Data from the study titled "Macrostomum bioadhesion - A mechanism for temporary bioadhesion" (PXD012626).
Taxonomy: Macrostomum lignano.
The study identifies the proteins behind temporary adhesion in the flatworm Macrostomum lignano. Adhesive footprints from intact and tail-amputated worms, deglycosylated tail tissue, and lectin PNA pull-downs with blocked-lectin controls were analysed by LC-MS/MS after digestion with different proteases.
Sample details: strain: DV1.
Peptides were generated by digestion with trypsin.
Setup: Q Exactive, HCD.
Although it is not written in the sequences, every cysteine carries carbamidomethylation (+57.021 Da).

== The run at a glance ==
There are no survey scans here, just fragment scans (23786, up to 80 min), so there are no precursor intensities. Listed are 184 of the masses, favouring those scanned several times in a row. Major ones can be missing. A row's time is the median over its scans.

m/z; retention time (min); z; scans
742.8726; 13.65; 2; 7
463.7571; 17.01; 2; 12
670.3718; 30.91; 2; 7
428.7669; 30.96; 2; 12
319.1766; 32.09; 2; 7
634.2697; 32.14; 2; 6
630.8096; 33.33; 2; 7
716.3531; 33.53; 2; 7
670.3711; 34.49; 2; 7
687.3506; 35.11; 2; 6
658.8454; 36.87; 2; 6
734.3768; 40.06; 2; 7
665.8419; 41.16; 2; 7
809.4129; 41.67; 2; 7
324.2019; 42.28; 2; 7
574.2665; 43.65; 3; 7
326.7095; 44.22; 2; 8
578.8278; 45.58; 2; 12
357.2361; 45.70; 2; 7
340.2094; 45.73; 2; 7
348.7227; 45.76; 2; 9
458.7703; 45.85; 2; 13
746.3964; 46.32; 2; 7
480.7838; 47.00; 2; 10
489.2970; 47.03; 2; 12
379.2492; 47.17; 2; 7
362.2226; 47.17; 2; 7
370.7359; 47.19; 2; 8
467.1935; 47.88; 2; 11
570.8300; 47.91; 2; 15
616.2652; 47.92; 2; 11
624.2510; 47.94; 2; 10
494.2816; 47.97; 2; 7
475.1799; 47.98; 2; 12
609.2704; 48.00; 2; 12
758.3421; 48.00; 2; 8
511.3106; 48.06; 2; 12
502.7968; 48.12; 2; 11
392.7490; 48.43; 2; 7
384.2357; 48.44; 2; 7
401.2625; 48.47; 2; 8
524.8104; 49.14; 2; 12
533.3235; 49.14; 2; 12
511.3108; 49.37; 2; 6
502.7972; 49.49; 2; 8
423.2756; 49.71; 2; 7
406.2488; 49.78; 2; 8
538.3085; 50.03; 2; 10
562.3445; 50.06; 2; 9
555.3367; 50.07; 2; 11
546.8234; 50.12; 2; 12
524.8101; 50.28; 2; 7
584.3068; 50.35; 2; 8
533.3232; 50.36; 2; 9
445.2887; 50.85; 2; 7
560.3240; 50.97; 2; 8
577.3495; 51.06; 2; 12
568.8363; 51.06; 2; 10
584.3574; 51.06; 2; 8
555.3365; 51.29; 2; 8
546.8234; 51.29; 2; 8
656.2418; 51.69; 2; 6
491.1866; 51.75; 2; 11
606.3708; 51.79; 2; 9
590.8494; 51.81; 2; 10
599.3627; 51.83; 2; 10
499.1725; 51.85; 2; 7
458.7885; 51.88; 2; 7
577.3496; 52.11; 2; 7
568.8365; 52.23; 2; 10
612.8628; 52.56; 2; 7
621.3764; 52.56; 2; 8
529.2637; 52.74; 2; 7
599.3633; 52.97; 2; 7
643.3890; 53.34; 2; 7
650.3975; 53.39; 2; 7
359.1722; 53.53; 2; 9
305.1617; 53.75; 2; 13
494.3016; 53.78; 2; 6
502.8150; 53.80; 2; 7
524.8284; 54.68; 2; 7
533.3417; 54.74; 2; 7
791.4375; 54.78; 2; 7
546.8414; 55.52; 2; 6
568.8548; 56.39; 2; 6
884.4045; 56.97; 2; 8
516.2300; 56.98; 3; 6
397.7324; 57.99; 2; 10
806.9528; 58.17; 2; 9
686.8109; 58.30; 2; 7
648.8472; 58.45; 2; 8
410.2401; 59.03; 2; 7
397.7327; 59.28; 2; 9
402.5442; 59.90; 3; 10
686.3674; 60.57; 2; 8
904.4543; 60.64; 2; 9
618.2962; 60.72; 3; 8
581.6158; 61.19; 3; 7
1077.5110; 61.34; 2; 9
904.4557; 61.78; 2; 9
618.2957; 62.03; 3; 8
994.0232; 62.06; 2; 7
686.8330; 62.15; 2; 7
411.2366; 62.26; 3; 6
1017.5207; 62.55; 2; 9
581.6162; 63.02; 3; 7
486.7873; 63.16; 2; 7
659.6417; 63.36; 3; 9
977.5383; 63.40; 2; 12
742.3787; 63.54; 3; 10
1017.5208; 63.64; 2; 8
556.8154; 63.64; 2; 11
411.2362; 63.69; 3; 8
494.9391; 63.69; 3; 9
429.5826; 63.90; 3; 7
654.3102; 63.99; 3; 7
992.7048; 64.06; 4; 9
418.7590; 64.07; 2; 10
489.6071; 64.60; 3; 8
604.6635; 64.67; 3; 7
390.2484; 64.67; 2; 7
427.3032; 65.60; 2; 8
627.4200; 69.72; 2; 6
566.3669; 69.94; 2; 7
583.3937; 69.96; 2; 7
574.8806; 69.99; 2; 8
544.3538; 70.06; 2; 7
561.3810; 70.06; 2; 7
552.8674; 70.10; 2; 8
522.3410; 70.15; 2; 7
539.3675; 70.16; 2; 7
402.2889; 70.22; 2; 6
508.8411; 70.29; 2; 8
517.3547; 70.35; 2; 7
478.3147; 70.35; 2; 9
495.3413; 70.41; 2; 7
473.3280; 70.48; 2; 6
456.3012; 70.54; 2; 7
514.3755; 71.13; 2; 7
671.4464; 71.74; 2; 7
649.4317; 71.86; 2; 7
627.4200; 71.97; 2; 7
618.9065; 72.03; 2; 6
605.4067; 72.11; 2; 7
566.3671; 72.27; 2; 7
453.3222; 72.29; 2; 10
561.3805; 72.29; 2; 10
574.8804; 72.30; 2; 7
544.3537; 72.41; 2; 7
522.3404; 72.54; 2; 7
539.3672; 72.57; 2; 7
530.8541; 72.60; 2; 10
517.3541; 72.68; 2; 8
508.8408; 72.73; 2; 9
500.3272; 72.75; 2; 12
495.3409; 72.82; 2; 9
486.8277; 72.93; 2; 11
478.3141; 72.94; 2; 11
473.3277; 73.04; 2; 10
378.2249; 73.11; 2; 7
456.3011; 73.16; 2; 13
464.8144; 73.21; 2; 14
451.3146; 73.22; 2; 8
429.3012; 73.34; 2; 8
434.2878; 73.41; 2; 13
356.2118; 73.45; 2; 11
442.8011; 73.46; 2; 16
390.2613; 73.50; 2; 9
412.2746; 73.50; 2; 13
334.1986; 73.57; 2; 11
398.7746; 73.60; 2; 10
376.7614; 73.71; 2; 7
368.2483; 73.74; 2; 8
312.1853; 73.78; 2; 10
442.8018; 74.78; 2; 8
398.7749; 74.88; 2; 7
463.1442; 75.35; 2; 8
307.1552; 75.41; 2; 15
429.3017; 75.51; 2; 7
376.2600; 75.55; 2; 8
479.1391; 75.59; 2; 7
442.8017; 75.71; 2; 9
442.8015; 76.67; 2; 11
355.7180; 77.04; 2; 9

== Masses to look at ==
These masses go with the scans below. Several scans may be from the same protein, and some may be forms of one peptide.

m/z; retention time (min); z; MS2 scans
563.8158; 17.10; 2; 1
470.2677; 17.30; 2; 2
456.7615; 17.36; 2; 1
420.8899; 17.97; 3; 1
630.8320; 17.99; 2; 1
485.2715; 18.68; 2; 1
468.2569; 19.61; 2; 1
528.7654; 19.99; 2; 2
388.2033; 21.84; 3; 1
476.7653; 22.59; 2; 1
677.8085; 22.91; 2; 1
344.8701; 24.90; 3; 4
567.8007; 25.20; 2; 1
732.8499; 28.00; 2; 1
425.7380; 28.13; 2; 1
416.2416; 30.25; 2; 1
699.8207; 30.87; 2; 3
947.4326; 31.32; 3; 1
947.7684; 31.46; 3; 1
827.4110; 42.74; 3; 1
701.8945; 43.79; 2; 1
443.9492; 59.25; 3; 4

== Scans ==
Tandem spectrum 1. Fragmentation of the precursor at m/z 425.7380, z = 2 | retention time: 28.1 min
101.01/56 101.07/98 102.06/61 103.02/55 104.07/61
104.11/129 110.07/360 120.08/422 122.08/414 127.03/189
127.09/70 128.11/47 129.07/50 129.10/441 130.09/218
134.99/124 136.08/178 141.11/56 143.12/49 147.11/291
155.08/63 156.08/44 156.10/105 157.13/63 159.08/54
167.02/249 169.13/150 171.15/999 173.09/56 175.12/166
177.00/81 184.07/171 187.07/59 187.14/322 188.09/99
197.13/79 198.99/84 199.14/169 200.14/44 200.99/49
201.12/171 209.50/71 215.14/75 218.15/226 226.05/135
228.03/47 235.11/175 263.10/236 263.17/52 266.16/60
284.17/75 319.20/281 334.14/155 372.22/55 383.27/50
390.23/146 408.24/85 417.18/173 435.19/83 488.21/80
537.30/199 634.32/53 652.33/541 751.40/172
Peptide call: VVDFATAK
Probability correct: 99%
Peak assignments: 120.08 immonium F, 129.10 y1-H2O, 130.09 y1-NH3, 147.11 y1, 171.15 a2, 199.14 b2, 200.14 y2-H2O, 201.12 y2-NH3, 218.15 y2, 319.20 y3, 334.14 internal-DFA, 372.22 y4-H2O, 390.23 y4, 435.19 internal-DFAT, 537.30 y5, 634.32 y6-H2O, 652.33 y6, 751.40 y7

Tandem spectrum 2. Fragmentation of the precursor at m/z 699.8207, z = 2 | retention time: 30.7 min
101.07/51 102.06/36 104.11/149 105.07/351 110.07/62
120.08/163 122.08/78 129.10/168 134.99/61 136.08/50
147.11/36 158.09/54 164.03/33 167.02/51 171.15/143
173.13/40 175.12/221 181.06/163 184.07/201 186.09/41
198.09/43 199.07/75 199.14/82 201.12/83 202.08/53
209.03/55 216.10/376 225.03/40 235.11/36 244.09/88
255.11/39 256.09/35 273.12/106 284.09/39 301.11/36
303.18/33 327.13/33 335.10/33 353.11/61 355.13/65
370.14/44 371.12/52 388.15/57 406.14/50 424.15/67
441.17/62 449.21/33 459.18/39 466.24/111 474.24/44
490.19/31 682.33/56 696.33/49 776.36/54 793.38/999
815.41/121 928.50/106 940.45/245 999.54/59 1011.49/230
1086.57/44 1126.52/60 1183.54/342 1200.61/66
Peptide call: SQGDAFPTEYQR
Probability correct: 99%
Peak assignments: 101.07 immonium Q, 102.06 immonium E, 120.08 immonium F, 136.08 immonium Y, 158.09 y1-NH3, 175.12 y1, 186.09 internal-QG, 198.09 b2-H2O, 199.07 b2-NH3, 216.10 b2, 244.09 internal-GDA, 255.11 b3-H2O, 256.09 b3-NH3, 273.12 b3, 301.11 internal-QGD, 303.18 y2, 370.14 b4-H2O, 371.12 b4-NH3, 388.15 b4, 441.17 b5-H2O, 449.21 y3-NH3, 459.18 b5, 466.24 y3, 696.33 y5, 776.36 y6-NH3, 793.38 y6, 940.45 y7, 1011.49 y8, 1126.52 y9, 1183.54 y10

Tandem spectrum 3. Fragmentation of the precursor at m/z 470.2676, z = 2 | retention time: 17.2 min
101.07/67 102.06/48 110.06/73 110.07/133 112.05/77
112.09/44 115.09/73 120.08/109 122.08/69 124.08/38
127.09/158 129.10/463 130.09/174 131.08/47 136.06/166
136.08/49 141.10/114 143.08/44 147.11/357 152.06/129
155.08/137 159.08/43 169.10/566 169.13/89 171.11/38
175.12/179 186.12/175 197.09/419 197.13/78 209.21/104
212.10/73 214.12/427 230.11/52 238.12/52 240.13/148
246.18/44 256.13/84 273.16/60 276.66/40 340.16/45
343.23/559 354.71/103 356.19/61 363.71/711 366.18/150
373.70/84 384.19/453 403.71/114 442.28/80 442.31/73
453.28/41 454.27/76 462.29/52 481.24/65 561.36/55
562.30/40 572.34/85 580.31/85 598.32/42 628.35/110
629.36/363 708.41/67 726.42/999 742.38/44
Peptide call: VNPGTQPVK
Probability correct: 99%
Peak assignments: 101.07 immonium Q, 127.09 internal-PG-CO, 129.10 y1-H2O, 130.09 y1-NH3, 131.08 internal-GT-CO, 147.11 y1, 155.08 internal-PG, 159.08 internal-GT, 169.13 internal-PV-CO, 186.12 a2, 197.09 b2-NH3, 197.13 internal-PV, 212.10 internal-NP, 214.12 b2, 230.11 internal-TQ, 238.12 internal-PGT-H2O, 246.18 y2, 256.13 internal-PGT, 343.23 y3, 354.71 y7-H2O 2+, 363.71 y7 2+, 384.19 internal-PGTQ, 453.28 y4-H2O, 454.27 y4-NH3, 481.24 internal-PGTQP, 572.34 y5, 580.31 internal-PGTQPV, 629.36 y6, 708.41 y7-H2O, 726.42 y7

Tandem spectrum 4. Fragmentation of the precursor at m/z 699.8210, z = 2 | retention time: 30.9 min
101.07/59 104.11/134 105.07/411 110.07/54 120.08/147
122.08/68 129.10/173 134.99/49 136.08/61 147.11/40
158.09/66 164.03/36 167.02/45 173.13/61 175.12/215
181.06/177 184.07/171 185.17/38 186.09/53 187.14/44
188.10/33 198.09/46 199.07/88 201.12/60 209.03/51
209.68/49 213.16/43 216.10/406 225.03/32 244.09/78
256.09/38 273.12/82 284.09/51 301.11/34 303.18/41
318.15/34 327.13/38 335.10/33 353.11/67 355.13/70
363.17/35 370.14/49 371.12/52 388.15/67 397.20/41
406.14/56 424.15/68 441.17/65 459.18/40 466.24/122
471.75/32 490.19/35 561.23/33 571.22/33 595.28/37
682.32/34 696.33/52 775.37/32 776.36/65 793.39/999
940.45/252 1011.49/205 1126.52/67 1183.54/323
The same precursor as scan 2 and at about the same time. The peaks in common include that scan's y2, y3, y5, y6, y7, y8, y9 and y10.
Peptide call: SQGDAFPTEYQR
Probability correct: 99%
Peak assignments: 101.07 immonium Q, 120.08 immonium F, 136.08 immonium Y, 158.09 y1-NH3, 175.12 y1, 186.09 internal-QG, 188.10 a2, 198.09 b2-H2O, 199.07 b2-NH3, 216.10 b2, 244.09 internal-GDA, 256.09 b3-NH3, 273.12 b3, 301.11 internal-QGD, 303.18 y2, 370.14 b4-H2O, 371.12 b4-NH3, 388.15 b4, 397.20 y6 2+, 441.17 b5-H2O, 459.18 b5, 466.24 y3, 595.28 y4, 696.33 y5, 775.37 y6-H2O, 776.36 y6-NH3, 793.39 y6, 940.45 y7, 1011.49 y8, 1126.52 y9, 1183.54 y10

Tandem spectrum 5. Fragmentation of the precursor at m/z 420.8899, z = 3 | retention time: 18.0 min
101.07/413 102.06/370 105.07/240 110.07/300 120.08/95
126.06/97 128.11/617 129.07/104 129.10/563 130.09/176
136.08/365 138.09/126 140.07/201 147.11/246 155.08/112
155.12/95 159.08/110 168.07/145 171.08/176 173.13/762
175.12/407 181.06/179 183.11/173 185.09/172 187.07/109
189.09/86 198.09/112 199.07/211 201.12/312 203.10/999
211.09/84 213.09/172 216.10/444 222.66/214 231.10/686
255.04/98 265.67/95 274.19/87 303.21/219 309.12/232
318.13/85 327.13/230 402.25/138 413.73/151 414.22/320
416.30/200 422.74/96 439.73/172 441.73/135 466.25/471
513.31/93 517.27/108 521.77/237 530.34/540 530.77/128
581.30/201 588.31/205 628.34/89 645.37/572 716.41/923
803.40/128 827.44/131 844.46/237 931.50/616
Peptide call: VTESQADNLRK
Probability correct: 99%
Peak assignments: 101.07 immonium Q, 102.06 immonium E, 129.10 y1-H2O, 130.09 y1-NH3, 147.11 y1, 159.08 internal-AD-CO, 173.13 a2, 183.11 b2-H2O, 187.07 internal-AD, 198.09 internal-SQ-H2O, 201.12 b2, 203.10 internal-TE-CO, 213.09 internal-TE-H2O, 216.10 internal-SQ, 231.10 internal-TE, 265.67 y4 2+, 303.21 y2, 318.13 internal-TES, 413.73 y7-H2O 2+, 414.22 y7-NH3 2+, 416.30 y3, 422.74 y7 2+, 466.25 y8 2+, 513.31 y4-NH3, 521.77 y9-H2O 2+, 530.34 y4, 530.77 y9 2+, 581.30 y10 2+, 628.34 y5-NH3, 645.37 y5, 716.41 y6, 827.44 y7-NH3, 844.46 y7, 931.50 y8

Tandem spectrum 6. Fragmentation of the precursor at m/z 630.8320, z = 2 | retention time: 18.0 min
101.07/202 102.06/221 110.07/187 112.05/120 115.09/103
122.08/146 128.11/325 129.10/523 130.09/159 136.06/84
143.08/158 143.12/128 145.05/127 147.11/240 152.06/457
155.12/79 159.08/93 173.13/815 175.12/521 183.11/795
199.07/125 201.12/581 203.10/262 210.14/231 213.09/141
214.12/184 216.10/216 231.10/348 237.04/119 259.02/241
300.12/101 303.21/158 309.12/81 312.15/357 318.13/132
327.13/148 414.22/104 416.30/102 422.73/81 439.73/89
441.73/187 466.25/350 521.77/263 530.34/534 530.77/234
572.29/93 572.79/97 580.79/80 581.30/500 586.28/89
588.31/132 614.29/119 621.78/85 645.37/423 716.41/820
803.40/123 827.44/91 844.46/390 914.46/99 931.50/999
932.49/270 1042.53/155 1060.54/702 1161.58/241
The same neutral mass as scan 5, at another charge and at about the same time. The peaks in common include scan 5's y5, y6, y7, y7 2+, y8, y8 2+, y9 2+ and y10 2+.
Peptide call: VTESQADNLRK
Probability correct: 99%
Peak assignments: 101.07 immonium Q, 102.06 immonium E, 129.10 y1-H2O, 130.09 y1-NH3, 147.11 y1, 173.13 a2, 183.11 b2-H2O, 201.12 b2, 203.10 internal-TE-CO, 213.09 internal-TE-H2O, 216.10 internal-SQ, 231.10 internal-TE, 300.12 internal-TES-H2O, 303.21 y2, 312.15 b3-H2O, 318.13 internal-TES, 414.22 y7-NH3 2+, 416.30 y3, 422.73 y7 2+, 466.25 y8 2+, 521.77 y9-H2O 2+, 530.34 y4, 530.77 y9 2+, 572.29 y10-H2O 2+, 572.79 y10-NH3 2+, 581.30 y10 2+, 645.37 y5, 716.41 y6, 827.44 y7-NH3, 844.46 y7, 931.50 y8, 1042.53 y9-H2O, 1060.54 y9, 1161.58 y10

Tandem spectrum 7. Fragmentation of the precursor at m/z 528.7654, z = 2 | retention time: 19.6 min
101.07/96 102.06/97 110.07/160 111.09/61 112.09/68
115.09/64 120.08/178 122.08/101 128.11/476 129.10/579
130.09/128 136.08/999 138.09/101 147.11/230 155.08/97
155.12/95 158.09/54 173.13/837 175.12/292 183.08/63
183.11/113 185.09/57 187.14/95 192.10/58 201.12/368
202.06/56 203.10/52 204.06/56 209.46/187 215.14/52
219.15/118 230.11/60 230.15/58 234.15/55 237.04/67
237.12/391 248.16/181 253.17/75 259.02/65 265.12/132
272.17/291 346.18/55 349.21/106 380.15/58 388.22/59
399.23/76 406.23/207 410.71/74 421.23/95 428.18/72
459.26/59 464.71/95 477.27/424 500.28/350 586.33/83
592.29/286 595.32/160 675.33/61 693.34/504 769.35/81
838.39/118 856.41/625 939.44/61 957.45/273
Peptide call: VTYTDAGTTK
Probability correct: 99%
Peak assignments: 129.10 y1-H2O, 130.09 y1-NH3, 136.08 immonium Y, 147.11 y1, 173.13 a2, 183.11 b2-H2O, 185.09 internal-TT-H2O, 201.12 b2, 203.10 internal-TT, 230.11 internal-AGT, 230.15 y2-H2O, 237.12 internal-TY-CO, 248.16 y2, 265.12 internal-TY, 346.18 b3-H2O, 349.21 y3, 380.15 internal-YTD, 388.22 y4-H2O, 406.23 y4, 459.26 y5-H2O, 477.27 y5, 592.29 y6, 675.33 y7-H2O, 693.34 y7, 838.39 y8-H2O, 856.41 y8, 939.44 y9-H2O, 957.45 y9

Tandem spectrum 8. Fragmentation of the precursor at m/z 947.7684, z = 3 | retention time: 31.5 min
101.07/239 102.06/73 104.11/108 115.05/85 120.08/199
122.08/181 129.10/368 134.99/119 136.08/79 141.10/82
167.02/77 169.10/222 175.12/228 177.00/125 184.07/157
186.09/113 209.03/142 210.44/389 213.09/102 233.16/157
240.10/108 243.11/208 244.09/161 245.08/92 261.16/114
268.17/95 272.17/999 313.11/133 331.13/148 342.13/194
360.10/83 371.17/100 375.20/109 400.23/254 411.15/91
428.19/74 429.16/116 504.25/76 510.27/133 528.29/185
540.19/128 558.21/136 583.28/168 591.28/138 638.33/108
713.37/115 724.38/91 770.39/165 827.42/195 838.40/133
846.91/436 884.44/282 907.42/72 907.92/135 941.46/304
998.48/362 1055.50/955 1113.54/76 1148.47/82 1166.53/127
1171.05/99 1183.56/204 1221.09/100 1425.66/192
Peptide call: FLNESPDESEPAVGGQQGGGGGGGQQQPR isolated at M+1
Probability correct: 99%
Peak assignments: 101.07 immonium Q, 102.06 immonium E, 115.05 internal-GG, 120.08 immonium F, 141.10 internal-PA-CO, 169.10 internal-PA, 175.12 y1, 186.09 internal-GQ, 213.09 internal-PD, 233.16 a2, 243.11 internal-GGQ, 244.09 internal-NE, 245.08 internal-DE, 261.16 b2, 268.17 internal-PAV, 272.17 y2, 313.11 internal-NES-H2O, 331.13 internal-NES, 342.13 internal-PDE, 371.17 internal-GGQQ, 375.20 b3, 400.23 y3, 429.16 internal-ESPD, 504.25 b4, 510.27 internal-PAVGGQ, 528.29 y4, 558.21 internal-PDESE, 591.28 b5, 713.37 y6, 770.39 y7, 827.42 y8, 838.40 y19-NH3 2+, 846.91 y19 2+, 884.44 y9, 941.46 y10, 998.48 y11, 1055.50 y12, 1148.47 b10, 1166.53 y13-NH3, 1183.56 y13, 1425.66 y16

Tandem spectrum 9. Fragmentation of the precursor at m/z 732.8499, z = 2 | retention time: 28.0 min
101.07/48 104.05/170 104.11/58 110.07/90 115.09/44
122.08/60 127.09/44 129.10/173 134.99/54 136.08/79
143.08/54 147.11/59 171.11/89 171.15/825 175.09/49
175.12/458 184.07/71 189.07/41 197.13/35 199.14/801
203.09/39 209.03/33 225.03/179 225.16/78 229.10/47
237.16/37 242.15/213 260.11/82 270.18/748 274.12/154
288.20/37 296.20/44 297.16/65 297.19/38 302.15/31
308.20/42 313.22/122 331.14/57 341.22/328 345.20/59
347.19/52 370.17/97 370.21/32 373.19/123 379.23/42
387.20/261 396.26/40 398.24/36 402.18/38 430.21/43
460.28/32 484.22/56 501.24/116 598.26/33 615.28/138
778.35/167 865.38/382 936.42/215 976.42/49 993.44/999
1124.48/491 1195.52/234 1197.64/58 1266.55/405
Peptide call: VVAAMGASYNNPDR
Probability correct: 99%
Peak assignments: 104.05 immonium M, 115.09 internal-AA-CO, 136.08 immonium Y, 143.08 internal-AA, 171.11 internal-VA, 171.15 a2, 175.09 internal-AM-CO, 175.12 y1, 189.07 internal-MG, 199.14 b2, 203.09 internal-AM, 242.15 internal-VAA, 260.11 internal-AMG, 270.18 b3, 274.12 internal-AAM, 313.22 a4, 331.14 internal-AAMG, 341.22 b4, 370.17 y3-NH3, 373.19 internal-VAAM, 387.20 y3, 484.22 y4-NH3, 501.24 y4, 598.26 y11 2+, 615.28 y5, 778.35 y6, 865.38 y7, 936.42 y8, 976.42 y9-NH3, 993.44 y9, 1124.48 y10, 1195.52 y11, 1266.55 y12

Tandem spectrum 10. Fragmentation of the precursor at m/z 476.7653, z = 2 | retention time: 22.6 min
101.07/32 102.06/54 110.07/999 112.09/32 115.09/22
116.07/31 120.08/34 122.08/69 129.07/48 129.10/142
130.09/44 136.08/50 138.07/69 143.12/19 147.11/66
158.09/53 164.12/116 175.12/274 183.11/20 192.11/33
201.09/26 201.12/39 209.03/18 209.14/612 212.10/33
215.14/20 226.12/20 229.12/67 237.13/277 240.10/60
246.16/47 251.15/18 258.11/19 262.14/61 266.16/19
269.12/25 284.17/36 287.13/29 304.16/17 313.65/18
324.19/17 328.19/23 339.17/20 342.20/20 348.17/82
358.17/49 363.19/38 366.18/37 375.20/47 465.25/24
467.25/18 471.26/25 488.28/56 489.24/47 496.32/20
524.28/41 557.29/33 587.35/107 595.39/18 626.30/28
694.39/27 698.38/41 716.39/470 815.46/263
Peptide call: HVEVLAER
Probability correct: 99%
Peak assignments: 102.06 immonium E, 110.07 immonium H, 112.09 immonium R-NH3, 158.09 y1-NH3, 175.12 y1, 201.09 internal-AE, 201.12 internal-VE-CO, 209.14 a2, 229.12 internal-VE, 237.13 b2, 287.13 y2-NH3, 304.16 y2, 324.19 internal-EVL-H2O, 328.19 internal-VEV, 342.20 internal-EVL, 348.17 b3-H2O, 358.17 y3-NH3, 366.18 b3, 375.20 y3, 465.25 b4, 471.26 y4-NH3, 488.28 y4, 587.35 y5, 698.38 y6-H2O, 716.39 y6, 815.46 y7

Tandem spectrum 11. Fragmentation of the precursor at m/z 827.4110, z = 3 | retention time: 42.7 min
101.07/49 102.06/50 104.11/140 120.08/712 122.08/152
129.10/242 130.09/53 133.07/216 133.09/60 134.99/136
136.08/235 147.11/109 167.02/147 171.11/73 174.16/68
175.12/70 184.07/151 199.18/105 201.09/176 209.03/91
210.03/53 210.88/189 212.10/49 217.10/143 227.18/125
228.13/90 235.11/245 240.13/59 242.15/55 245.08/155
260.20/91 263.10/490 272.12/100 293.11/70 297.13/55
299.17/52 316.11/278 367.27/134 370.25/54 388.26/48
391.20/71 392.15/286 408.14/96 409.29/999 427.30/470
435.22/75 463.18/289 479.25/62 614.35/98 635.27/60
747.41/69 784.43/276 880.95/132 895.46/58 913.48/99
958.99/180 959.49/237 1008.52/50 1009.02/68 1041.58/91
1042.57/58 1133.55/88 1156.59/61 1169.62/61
Peptide call: FDEAVGVYEDALQKEPNNAQLK isolated at M+2
Probability correct: 99%
Peak assignments: 101.07 immonium Q, 102.06 immonium E, 120.08 immonium F, 129.10 y1-H2O, 130.09 y1-NH3, 136.08 immonium Y, 147.11 y1, 228.13 internal-AVG, 235.11 a2, 260.20 y2, 263.10 b2, 316.11 internal-DEA, 370.25 y3-H2O, 388.26 y3, 392.15 b3, 408.14 internal-YED, 463.18 b4, 784.43 y7, 880.95 y15 2+, 895.46 y8-H2O, 913.48 y8, 958.99 y17 2+, 959.49 y17 2+ isotope, 1008.52 y18 2+, 1009.02 y18 2+ isotope, 1041.58 y9, 1169.62 y10

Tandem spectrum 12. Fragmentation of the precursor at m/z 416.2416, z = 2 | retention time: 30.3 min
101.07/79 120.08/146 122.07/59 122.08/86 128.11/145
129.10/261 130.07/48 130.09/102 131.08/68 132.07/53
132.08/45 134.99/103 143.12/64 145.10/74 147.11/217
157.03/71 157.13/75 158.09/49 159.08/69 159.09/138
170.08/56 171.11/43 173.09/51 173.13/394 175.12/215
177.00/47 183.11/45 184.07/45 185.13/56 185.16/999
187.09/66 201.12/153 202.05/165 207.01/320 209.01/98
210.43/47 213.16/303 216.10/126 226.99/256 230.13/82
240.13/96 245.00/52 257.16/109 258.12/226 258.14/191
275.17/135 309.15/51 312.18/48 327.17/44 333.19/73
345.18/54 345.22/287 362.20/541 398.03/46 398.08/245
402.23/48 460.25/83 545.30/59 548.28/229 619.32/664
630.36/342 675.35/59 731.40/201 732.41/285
Peptide call: VLAWSQK
Probability correct: 99%
Peak assignments: 101.07 immonium Q, 129.10 y1-H2O, 130.09 y1-NH3, 147.11 y1, 159.09 immonium W, 185.16 a2, 213.16 b2, 257.16 y2-H2O, 258.14 y2-NH3, 275.17 y2, 345.18 y3-NH3, 362.20 y3, 548.28 y4, 619.32 y5, 732.41 y6
Probable second peptide in the scan: VTGLDGIR (2+, m/z 415.74): 175.12 y1, 201.12 b2, 345.22 y3, 460.25 y4, 630.36 y6, 731.40 y7

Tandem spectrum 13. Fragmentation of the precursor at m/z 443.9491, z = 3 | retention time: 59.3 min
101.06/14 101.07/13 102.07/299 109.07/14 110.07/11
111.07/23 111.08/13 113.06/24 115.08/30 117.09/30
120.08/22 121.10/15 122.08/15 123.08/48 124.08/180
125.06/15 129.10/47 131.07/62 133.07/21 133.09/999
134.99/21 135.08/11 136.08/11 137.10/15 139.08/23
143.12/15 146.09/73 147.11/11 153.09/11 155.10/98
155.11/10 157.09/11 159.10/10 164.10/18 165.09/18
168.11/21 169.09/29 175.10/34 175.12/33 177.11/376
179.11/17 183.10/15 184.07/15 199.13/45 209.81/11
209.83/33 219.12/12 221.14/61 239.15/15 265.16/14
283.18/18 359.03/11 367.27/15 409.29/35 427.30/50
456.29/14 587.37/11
Peptide call: none found

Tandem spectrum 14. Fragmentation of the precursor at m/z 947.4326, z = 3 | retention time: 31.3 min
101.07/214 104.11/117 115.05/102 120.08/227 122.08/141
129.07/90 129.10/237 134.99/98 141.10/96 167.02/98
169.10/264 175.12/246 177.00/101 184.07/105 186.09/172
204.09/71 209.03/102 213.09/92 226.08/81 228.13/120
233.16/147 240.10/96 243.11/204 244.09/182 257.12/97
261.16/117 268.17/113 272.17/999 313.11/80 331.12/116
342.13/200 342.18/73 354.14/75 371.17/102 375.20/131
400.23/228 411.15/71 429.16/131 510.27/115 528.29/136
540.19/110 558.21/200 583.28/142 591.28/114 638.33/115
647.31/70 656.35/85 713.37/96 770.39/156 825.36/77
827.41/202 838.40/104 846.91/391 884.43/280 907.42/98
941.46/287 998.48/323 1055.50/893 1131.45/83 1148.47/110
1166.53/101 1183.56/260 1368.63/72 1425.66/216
Peptide call: FLNESPDESEPAVGGQQGGGGGGGQQQPR
Probability correct: 99%
Peak assignments: 101.07 immonium Q, 115.05 internal-GG, 120.08 immonium F, 141.10 internal-PA-CO, 169.10 internal-PA, 175.12 y1, 186.09 internal-GQ, 213.09 internal-PD, 226.08 internal-NE-H2O, 228.13 internal-LN, 233.16 a2, 243.11 internal-GGQ, 244.09 internal-NE, 257.12 internal-QQ, 261.16 b2, 268.17 internal-PAV, 272.17 y2, 313.11 internal-NES-H2O, 331.12 internal-NES, 342.13 internal-PDE, 342.18 internal-VGGQ, 371.17 internal-GGQQ, 375.20 b3, 400.23 y3, 429.16 internal-ESPD, 510.27 internal-PAVGGQ, 528.29 y4, 558.21 internal-PDESE, 591.28 b5, 656.35 y5, 713.37 y6, 770.39 y7, 827.41 y8, 838.40 y19-NH3 2+, 846.91 y19 2+, 884.43 y9, 941.46 y10, 998.48 y11, 1055.50 y12, 1131.45 b10-NH3, 1148.47 b10, 1166.53 y13-NH3, 1183.56 y13, 1368.63 y15, 1425.66 y16

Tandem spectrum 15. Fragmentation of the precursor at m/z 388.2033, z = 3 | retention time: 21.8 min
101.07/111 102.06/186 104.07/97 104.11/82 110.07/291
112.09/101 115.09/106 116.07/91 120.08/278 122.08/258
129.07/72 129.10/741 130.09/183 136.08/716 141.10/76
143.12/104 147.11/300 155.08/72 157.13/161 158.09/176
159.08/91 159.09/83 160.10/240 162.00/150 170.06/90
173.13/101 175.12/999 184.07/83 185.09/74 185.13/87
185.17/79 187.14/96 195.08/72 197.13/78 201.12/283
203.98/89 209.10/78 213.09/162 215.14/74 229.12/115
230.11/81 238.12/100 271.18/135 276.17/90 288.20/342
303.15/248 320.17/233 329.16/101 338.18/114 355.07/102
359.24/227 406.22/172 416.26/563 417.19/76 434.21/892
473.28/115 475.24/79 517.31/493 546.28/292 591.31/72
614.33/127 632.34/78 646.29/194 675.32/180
Peptide call: YRNPDTGALR
Probability correct: 99%
Peak assignments: 101.07 internal-GA-CO, 112.09 immonium R-NH3, 129.07 internal-GA, 136.08 immonium Y, 157.13 internal-AL-CO, 158.09 y1-NH3, 159.08 internal-TG, 175.12 y1, 185.09 internal-PD-CO, 185.13 internal-AL, 213.09 internal-PD, 230.11 internal-TGA, 271.18 y2-NH3, 288.20 y2, 303.15 b2-NH3, 320.17 b2, 359.24 y3, 406.22 a3, 416.26 y4, 417.19 b3-NH3, 434.21 b3, 517.31 y5, 614.33 y6-H2O, 632.34 y6, 646.29 b5

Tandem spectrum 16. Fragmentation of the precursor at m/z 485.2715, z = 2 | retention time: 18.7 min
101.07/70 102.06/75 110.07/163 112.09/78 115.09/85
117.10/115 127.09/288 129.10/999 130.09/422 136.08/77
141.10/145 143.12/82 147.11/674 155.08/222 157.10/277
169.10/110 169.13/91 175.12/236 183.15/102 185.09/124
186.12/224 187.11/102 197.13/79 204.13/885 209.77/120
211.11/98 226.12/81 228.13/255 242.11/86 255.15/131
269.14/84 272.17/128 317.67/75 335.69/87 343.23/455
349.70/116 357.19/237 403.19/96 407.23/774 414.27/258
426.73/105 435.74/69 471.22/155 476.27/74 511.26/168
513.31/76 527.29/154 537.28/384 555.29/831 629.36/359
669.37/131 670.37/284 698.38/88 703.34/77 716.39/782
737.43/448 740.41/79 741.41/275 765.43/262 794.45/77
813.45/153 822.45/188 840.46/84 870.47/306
Peptide call: VGPSGTQPVK
Probability correct: 99%
Peak assignments: 101.07 immonium Q, 129.10 a2, 130.09 y1-NH3, 147.11 y1, 157.10 b2, 242.11 internal-GPS, 343.23 y3, 349.70 y7-H2O 2+, 407.23 y8 2+, 426.73 y9-H2O 2+, 435.74 y9 2+, 471.22 internal-PSGTQ, 476.27 parent-H2O 2+, 629.36 y6, 698.38 y7-H2O, 716.39 y7, 813.45 y8, 870.47 y9

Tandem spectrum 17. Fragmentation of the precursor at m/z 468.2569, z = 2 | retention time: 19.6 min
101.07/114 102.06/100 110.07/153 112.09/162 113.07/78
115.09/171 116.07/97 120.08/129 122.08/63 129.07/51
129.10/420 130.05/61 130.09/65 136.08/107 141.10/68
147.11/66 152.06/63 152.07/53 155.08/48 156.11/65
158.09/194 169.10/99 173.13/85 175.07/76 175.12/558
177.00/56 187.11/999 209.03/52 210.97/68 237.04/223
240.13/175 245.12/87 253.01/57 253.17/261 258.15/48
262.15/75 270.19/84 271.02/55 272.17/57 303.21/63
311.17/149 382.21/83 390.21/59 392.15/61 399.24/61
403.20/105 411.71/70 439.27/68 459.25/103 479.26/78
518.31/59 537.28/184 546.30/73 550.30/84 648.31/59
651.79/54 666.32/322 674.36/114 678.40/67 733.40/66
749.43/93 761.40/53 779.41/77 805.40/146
Peptide call: LREFQSR
Probability correct: 99%
Peak assignments: 101.07 immonium Q, 102.06 immonium E, 112.09 immonium R-NH3, 120.08 immonium F, 158.09 y1-NH3, 175.12 y1, 245.12 y2-NH3, 253.17 b2-NH3, 262.15 y2, 270.19 b2, 382.21 b3-NH3, 390.21 y3, 399.24 b3, 403.20 y6-NH3 2+, 411.71 y6 2+, 459.25 parent-H2O 2+, 518.31 a4, 537.28 y4, 546.30 b4, 648.31 y5-H2O, 666.32 y5, 674.36 b5, 733.40 a6, 761.40 b6, 805.40 y6-NH3

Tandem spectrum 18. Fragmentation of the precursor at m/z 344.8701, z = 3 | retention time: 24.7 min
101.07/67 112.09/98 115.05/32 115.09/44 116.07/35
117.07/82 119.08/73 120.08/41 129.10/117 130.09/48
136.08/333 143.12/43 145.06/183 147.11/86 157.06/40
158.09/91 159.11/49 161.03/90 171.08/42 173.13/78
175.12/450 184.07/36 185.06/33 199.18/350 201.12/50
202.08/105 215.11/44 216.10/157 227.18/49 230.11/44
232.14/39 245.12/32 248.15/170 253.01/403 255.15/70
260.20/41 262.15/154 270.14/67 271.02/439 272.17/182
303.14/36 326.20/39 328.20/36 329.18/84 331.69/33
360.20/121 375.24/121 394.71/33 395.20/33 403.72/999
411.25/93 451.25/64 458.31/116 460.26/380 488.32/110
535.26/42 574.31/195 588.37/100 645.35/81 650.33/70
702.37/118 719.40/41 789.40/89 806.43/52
Peptide call: LLSGAYRPR
Probability correct: 99%
Peak assignments: 112.09 immonium R-NH3, 117.07 internal-SG-CO, 136.08 immonium Y, 145.06 internal-SG, 158.09 y1-NH3, 173.13 internal-LS-CO, 175.12 y1, 199.18 a2, 201.12 internal-LS, 216.10 internal-SGA, 227.18 b2, 255.15 y2-NH3, 272.17 y2, 329.18 internal-LSGA, 331.69 y5 2+, 360.20 y6 2+, 394.71 y7-H2O 2+, 395.20 y7-NH3 2+, 403.72 y7 2+, 411.25 y3-NH3, 451.25 y8-H2O 2+, 460.26 y8 2+, 574.31 y4-NH3, 645.35 y5-NH3, 702.37 y6-NH3, 719.40 y6, 789.40 y7-NH3, 806.43 y7

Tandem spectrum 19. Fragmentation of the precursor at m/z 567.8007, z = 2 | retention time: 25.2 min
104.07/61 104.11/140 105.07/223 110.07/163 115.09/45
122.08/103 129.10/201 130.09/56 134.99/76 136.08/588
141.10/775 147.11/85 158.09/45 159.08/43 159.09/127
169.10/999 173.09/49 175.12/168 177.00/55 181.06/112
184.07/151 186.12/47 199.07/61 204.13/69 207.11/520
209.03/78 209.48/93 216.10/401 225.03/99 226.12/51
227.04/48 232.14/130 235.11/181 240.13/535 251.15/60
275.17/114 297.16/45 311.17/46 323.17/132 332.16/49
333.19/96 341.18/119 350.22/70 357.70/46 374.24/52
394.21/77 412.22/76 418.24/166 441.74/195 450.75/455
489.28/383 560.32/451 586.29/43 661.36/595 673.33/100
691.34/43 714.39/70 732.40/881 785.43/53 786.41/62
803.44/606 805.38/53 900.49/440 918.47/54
Peptide call: YAPAATAASVGR
Probability correct: 99%
Peak assignments: 136.08 immonium Y, 141.10 internal-AP-CO, 158.09 y1-NH3, 159.08 internal-AS, 169.10 internal-AP, 173.09 internal-AT, 175.12 y1, 207.11 a2, 232.14 y2, 235.11 b2, 240.13 internal-APA, 311.17 internal-APAA, 332.16 b3, 341.18 internal-PAAT, 357.70 y8-H2O 2+, 412.22 internal-PAATA, 418.24 y4, 441.74 y10-H2O 2+, 450.75 y10 2+, 489.28 y5, 560.32 y6, 661.36 y7, 714.39 y8-H2O, 732.40 y8, 785.43 y9-H2O, 786.41 y9-NH3, 803.44 y9, 900.49 y10

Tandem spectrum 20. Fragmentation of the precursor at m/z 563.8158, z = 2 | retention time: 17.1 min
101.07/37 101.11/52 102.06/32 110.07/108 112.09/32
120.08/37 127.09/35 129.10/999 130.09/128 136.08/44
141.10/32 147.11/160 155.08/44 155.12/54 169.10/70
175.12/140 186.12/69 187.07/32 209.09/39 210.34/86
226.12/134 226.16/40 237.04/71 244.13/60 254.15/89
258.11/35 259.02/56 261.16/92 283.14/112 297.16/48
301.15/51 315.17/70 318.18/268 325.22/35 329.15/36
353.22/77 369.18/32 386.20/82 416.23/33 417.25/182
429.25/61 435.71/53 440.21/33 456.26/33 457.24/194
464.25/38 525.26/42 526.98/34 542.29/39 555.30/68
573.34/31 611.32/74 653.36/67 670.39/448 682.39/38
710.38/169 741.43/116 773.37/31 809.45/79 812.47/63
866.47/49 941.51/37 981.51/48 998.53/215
Peptide call: KGEAAPGVVGNK
Probability correct: 99%
Peak assignments: 101.11 a1, 102.06 immonium E, 127.09 internal-PG-CO, 129.10 y1-H2O, 130.09 y1-NH3, 147.11 y1, 155.08 internal-PG, 169.10 b2-NH3, 186.12 b2, 187.07 internal-GE, 226.12 internal-APG, 244.13 y2-NH3, 254.15 internal-PGV, 258.11 internal-GEA, 261.16 y2, 297.16 b3-H2O, 301.15 y3-NH3, 315.17 b3, 318.18 y3, 329.15 internal-GEAA, 353.22 internal-PGVV, 369.18 b4-NH3, 386.20 b4, 417.25 y4, 429.25 a5, 440.21 b5-NH3, 457.24 b5, 555.30 parent-NH3 2+, 573.34 y6, 611.32 b7, 653.36 y7-NH3, 670.39 y7, 682.39 a8, 710.38 b8, 741.43 y8, 809.45 b9, 812.47 y9, 866.47 b10, 941.51 y10, 981.51 y11-NH3, 998.53 y11

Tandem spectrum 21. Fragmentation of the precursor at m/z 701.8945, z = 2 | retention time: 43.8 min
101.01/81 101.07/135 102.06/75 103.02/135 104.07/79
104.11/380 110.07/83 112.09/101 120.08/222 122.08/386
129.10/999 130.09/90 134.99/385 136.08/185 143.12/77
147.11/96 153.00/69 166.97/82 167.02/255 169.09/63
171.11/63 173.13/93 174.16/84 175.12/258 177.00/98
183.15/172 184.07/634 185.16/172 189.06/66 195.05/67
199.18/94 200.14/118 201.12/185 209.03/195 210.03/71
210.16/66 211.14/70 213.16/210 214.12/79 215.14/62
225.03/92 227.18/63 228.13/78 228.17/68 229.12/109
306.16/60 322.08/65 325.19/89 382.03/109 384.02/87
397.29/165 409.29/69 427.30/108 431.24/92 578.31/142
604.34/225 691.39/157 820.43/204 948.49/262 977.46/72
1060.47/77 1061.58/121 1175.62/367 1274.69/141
Peptide call: KVNLQELFAGQR
Probability correct: 99%
Peak assignments: 101.07 immonium Q, 102.06 immonium E, 112.09 immonium R-NH3, 120.08 immonium F, 175.12 y1, 210.16 b2-H2O, 211.14 b2-NH3, 228.17 b2, 325.19 b3-NH3, 431.24 y4, 578.31 y5, 691.39 y6, 820.43 y7, 948.49 y8, 1061.58 y9, 1175.62 y10, 1274.69 y11

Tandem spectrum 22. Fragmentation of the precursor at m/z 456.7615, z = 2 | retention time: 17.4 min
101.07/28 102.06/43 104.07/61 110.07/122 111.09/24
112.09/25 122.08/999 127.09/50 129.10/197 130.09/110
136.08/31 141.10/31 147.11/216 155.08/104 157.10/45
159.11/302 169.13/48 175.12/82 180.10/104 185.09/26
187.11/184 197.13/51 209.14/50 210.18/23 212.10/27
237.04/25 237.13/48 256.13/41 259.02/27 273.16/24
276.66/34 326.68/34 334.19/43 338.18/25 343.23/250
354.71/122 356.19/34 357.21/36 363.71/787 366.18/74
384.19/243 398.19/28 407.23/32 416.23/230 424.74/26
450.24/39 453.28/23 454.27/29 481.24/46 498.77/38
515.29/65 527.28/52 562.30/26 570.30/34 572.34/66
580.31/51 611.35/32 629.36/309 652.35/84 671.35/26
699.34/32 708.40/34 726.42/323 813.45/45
Peptide call: VSPGTQPVK
Probability correct: 99%
Peak assignments: 101.07 immonium Q, 127.09 internal-PG-CO, 129.10 y1-H2O, 130.09 y1-NH3, 147.11 y1, 155.08 internal-PG, 157.10 internal-SP-CO, 159.11 a2, 169.13 internal-PV-CO, 185.09 internal-SP, 187.11 b2, 197.13 internal-PV, 256.13 internal-PGT, 343.23 y3, 354.71 y7-H2O 2+, 363.71 y7 2+, 384.19 internal-PGTQ, 407.23 y8 2+, 453.28 y4-H2O, 454.27 y4-NH3, 481.24 internal-PGTQP, 572.34 y5, 580.31 internal-PGTQPV, 611.35 y6-H2O, 629.36 y6, 708.40 y7-H2O, 726.42 y7, 813.45 y8

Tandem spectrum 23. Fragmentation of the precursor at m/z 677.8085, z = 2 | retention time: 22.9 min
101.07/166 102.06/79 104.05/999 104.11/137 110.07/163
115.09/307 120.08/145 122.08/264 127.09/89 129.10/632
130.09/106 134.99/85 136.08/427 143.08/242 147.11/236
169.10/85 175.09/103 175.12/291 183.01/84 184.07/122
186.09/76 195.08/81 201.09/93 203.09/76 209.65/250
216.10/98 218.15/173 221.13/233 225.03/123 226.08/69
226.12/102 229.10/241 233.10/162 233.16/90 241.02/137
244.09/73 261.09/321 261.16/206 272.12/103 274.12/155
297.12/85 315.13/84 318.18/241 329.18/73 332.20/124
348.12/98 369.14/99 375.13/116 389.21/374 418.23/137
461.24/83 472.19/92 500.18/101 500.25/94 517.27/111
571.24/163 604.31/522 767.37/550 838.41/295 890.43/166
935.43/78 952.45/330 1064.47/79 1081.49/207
Peptide call: AAMENAYSQAGNK
Probability correct: 99%
Peak assignments: 101.07 immonium Q, 102.06 immonium E, 104.05 immonium M, 115.09 a2, 129.10 y1-H2O, 130.09 y1-NH3, 136.08 immonium Y, 143.08 b2, 147.11 y1, 175.09 internal-AM-CO, 186.09 internal-NA, 203.09 internal-AM, 216.10 internal-SQ, 226.08 internal-EN-H2O, 233.10 internal-ME-CO, 244.09 internal-EN, 261.09 internal-ME, 261.16 y2, 274.12 b3, 297.12 internal-ENA-H2O, 315.13 internal-ENA, 318.18 y3, 375.13 internal-MEN, 389.21 y4, 500.18 b5-NH3, 500.25 y5-NH3, 517.27 y5, 604.31 y6, 767.37 y7, 838.41 y8, 935.43 y9-NH3, 952.45 y9, 1064.47 y10-NH3, 1081.49 y10

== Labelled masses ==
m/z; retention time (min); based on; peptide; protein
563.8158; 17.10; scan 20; KGEAAPGVVGNK; Solute carrier family 12 member 6 (A0A1I8GG60)
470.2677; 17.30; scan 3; VNPGTQPVK; a variant or close relative of Ras-related protein Rab-1A (A0A267G7T7)
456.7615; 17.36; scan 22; VSPGTQPVK; a variant or close relative of Ras-related protein Rab-1A (A0A267G7T7)
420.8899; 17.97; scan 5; VTESQADNLRK; Solute carrier family 12 member 6 (A0A1I8GG60)
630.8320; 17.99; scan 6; VTESQADNLRK; Solute carrier family 12 member 6 (A0A1I8GG60)
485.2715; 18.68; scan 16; VGPSGTQPVK; Ras-related protein Rab-1A (A0A267G7T7)
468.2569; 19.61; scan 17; LREFQSR; Sterol carrier protein 2 (A0A1I8HQ05)
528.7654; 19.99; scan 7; VTYTDAGTTK; Stress-induced-phosphoprotein 1 (A0A1I8GAJ9)
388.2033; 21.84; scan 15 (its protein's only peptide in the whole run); YRNPDTGALR; RRM domain-containing protein (A0A267F826) (rests on one peptide)
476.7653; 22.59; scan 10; HVEVLAER; Sterol carrier protein 2 (A0A1I8HQ05)
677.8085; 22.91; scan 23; AAMENAYSQAGNK; Stress-induced-phosphoprotein 1 (A0A1I8GAJ9)
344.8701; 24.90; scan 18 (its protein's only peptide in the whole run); LLSGAYRPR; EF-hand domain-containing protein (A0A267GMJ3) (rests on one peptide)
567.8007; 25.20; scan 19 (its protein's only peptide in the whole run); YAPAATAASVGR; ANK_REP_REGION domain-containing protein (A0A1I8JHH5) (rests on one peptide)
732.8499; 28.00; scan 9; VVAAMGASYNNPDR; UV excision repair protein RAD23 (A0A1I8IHX8)
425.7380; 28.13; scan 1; VVDFATAK; Ras-related protein Rab-1A (A0A267G7T7)
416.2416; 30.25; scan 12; VLAWSQK; Stress-induced-phosphoprotein 1 (A0A1I8GAJ9)
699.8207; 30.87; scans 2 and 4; SQGDAFPTEYQR; UV excision repair protein RAD23 (A0A1I8IHX8)
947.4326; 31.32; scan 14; FLNESPDESEPAVGGQQGGGGGGGQQQPR; UV excision repair protein RAD23 (A0A1I8IHX8)
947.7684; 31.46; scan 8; FLNESPDESEPAVGGQQGGGGGGGQQQPR isolated at M+1; UV excision repair protein RAD23 (A0A1I8IHX8)
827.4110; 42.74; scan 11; FDEAVGVYEDALQKEPNNAQLK isolated at M+2; Stress-induced-phosphoprotein 1 (A0A1I8GAJ9)
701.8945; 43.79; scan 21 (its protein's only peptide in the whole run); KVNLQELFAGQR; Peroxiredoxin-5, mitochondrial (A0A1I8I5Z7) (rests on one peptide)
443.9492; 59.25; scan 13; not assigned; -

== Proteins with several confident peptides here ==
- Scans 1, 3, 16 and 22: 4 peptides of Ras-related protein Rab-1A (BOX15_Mlig021038g1, A0A267G7T7) or of its close relatives.
- Scans 2, 4, 8, 9 and 14: 3 peptides of UV excision repair protein RAD23 (A0A1I8IHX8). These scans cover residues 86-97, 209-222 and 327-355 of its 1655 residues.
- Scans 5, 6 and 20: 2 peptides of Solute carrier family 12 member 6 (A0A1I8GG60). These scans cover residues 2-12 and 383-394 of its 1154 residues.
- Scans 7, 11, 12 and 23: 4 peptides of Stress-induced-phosphoprotein 1 (A0A1I8GAJ9). These scans cover residues 86-120, 601-610 and 904-910 of its 953 residues.
- Scans 10 and 17: 2 peptides of Sterol carrier protein 2 (A0A1I8HQ05). These scans cover residues 135-142 and 525-531 of its 539 residues.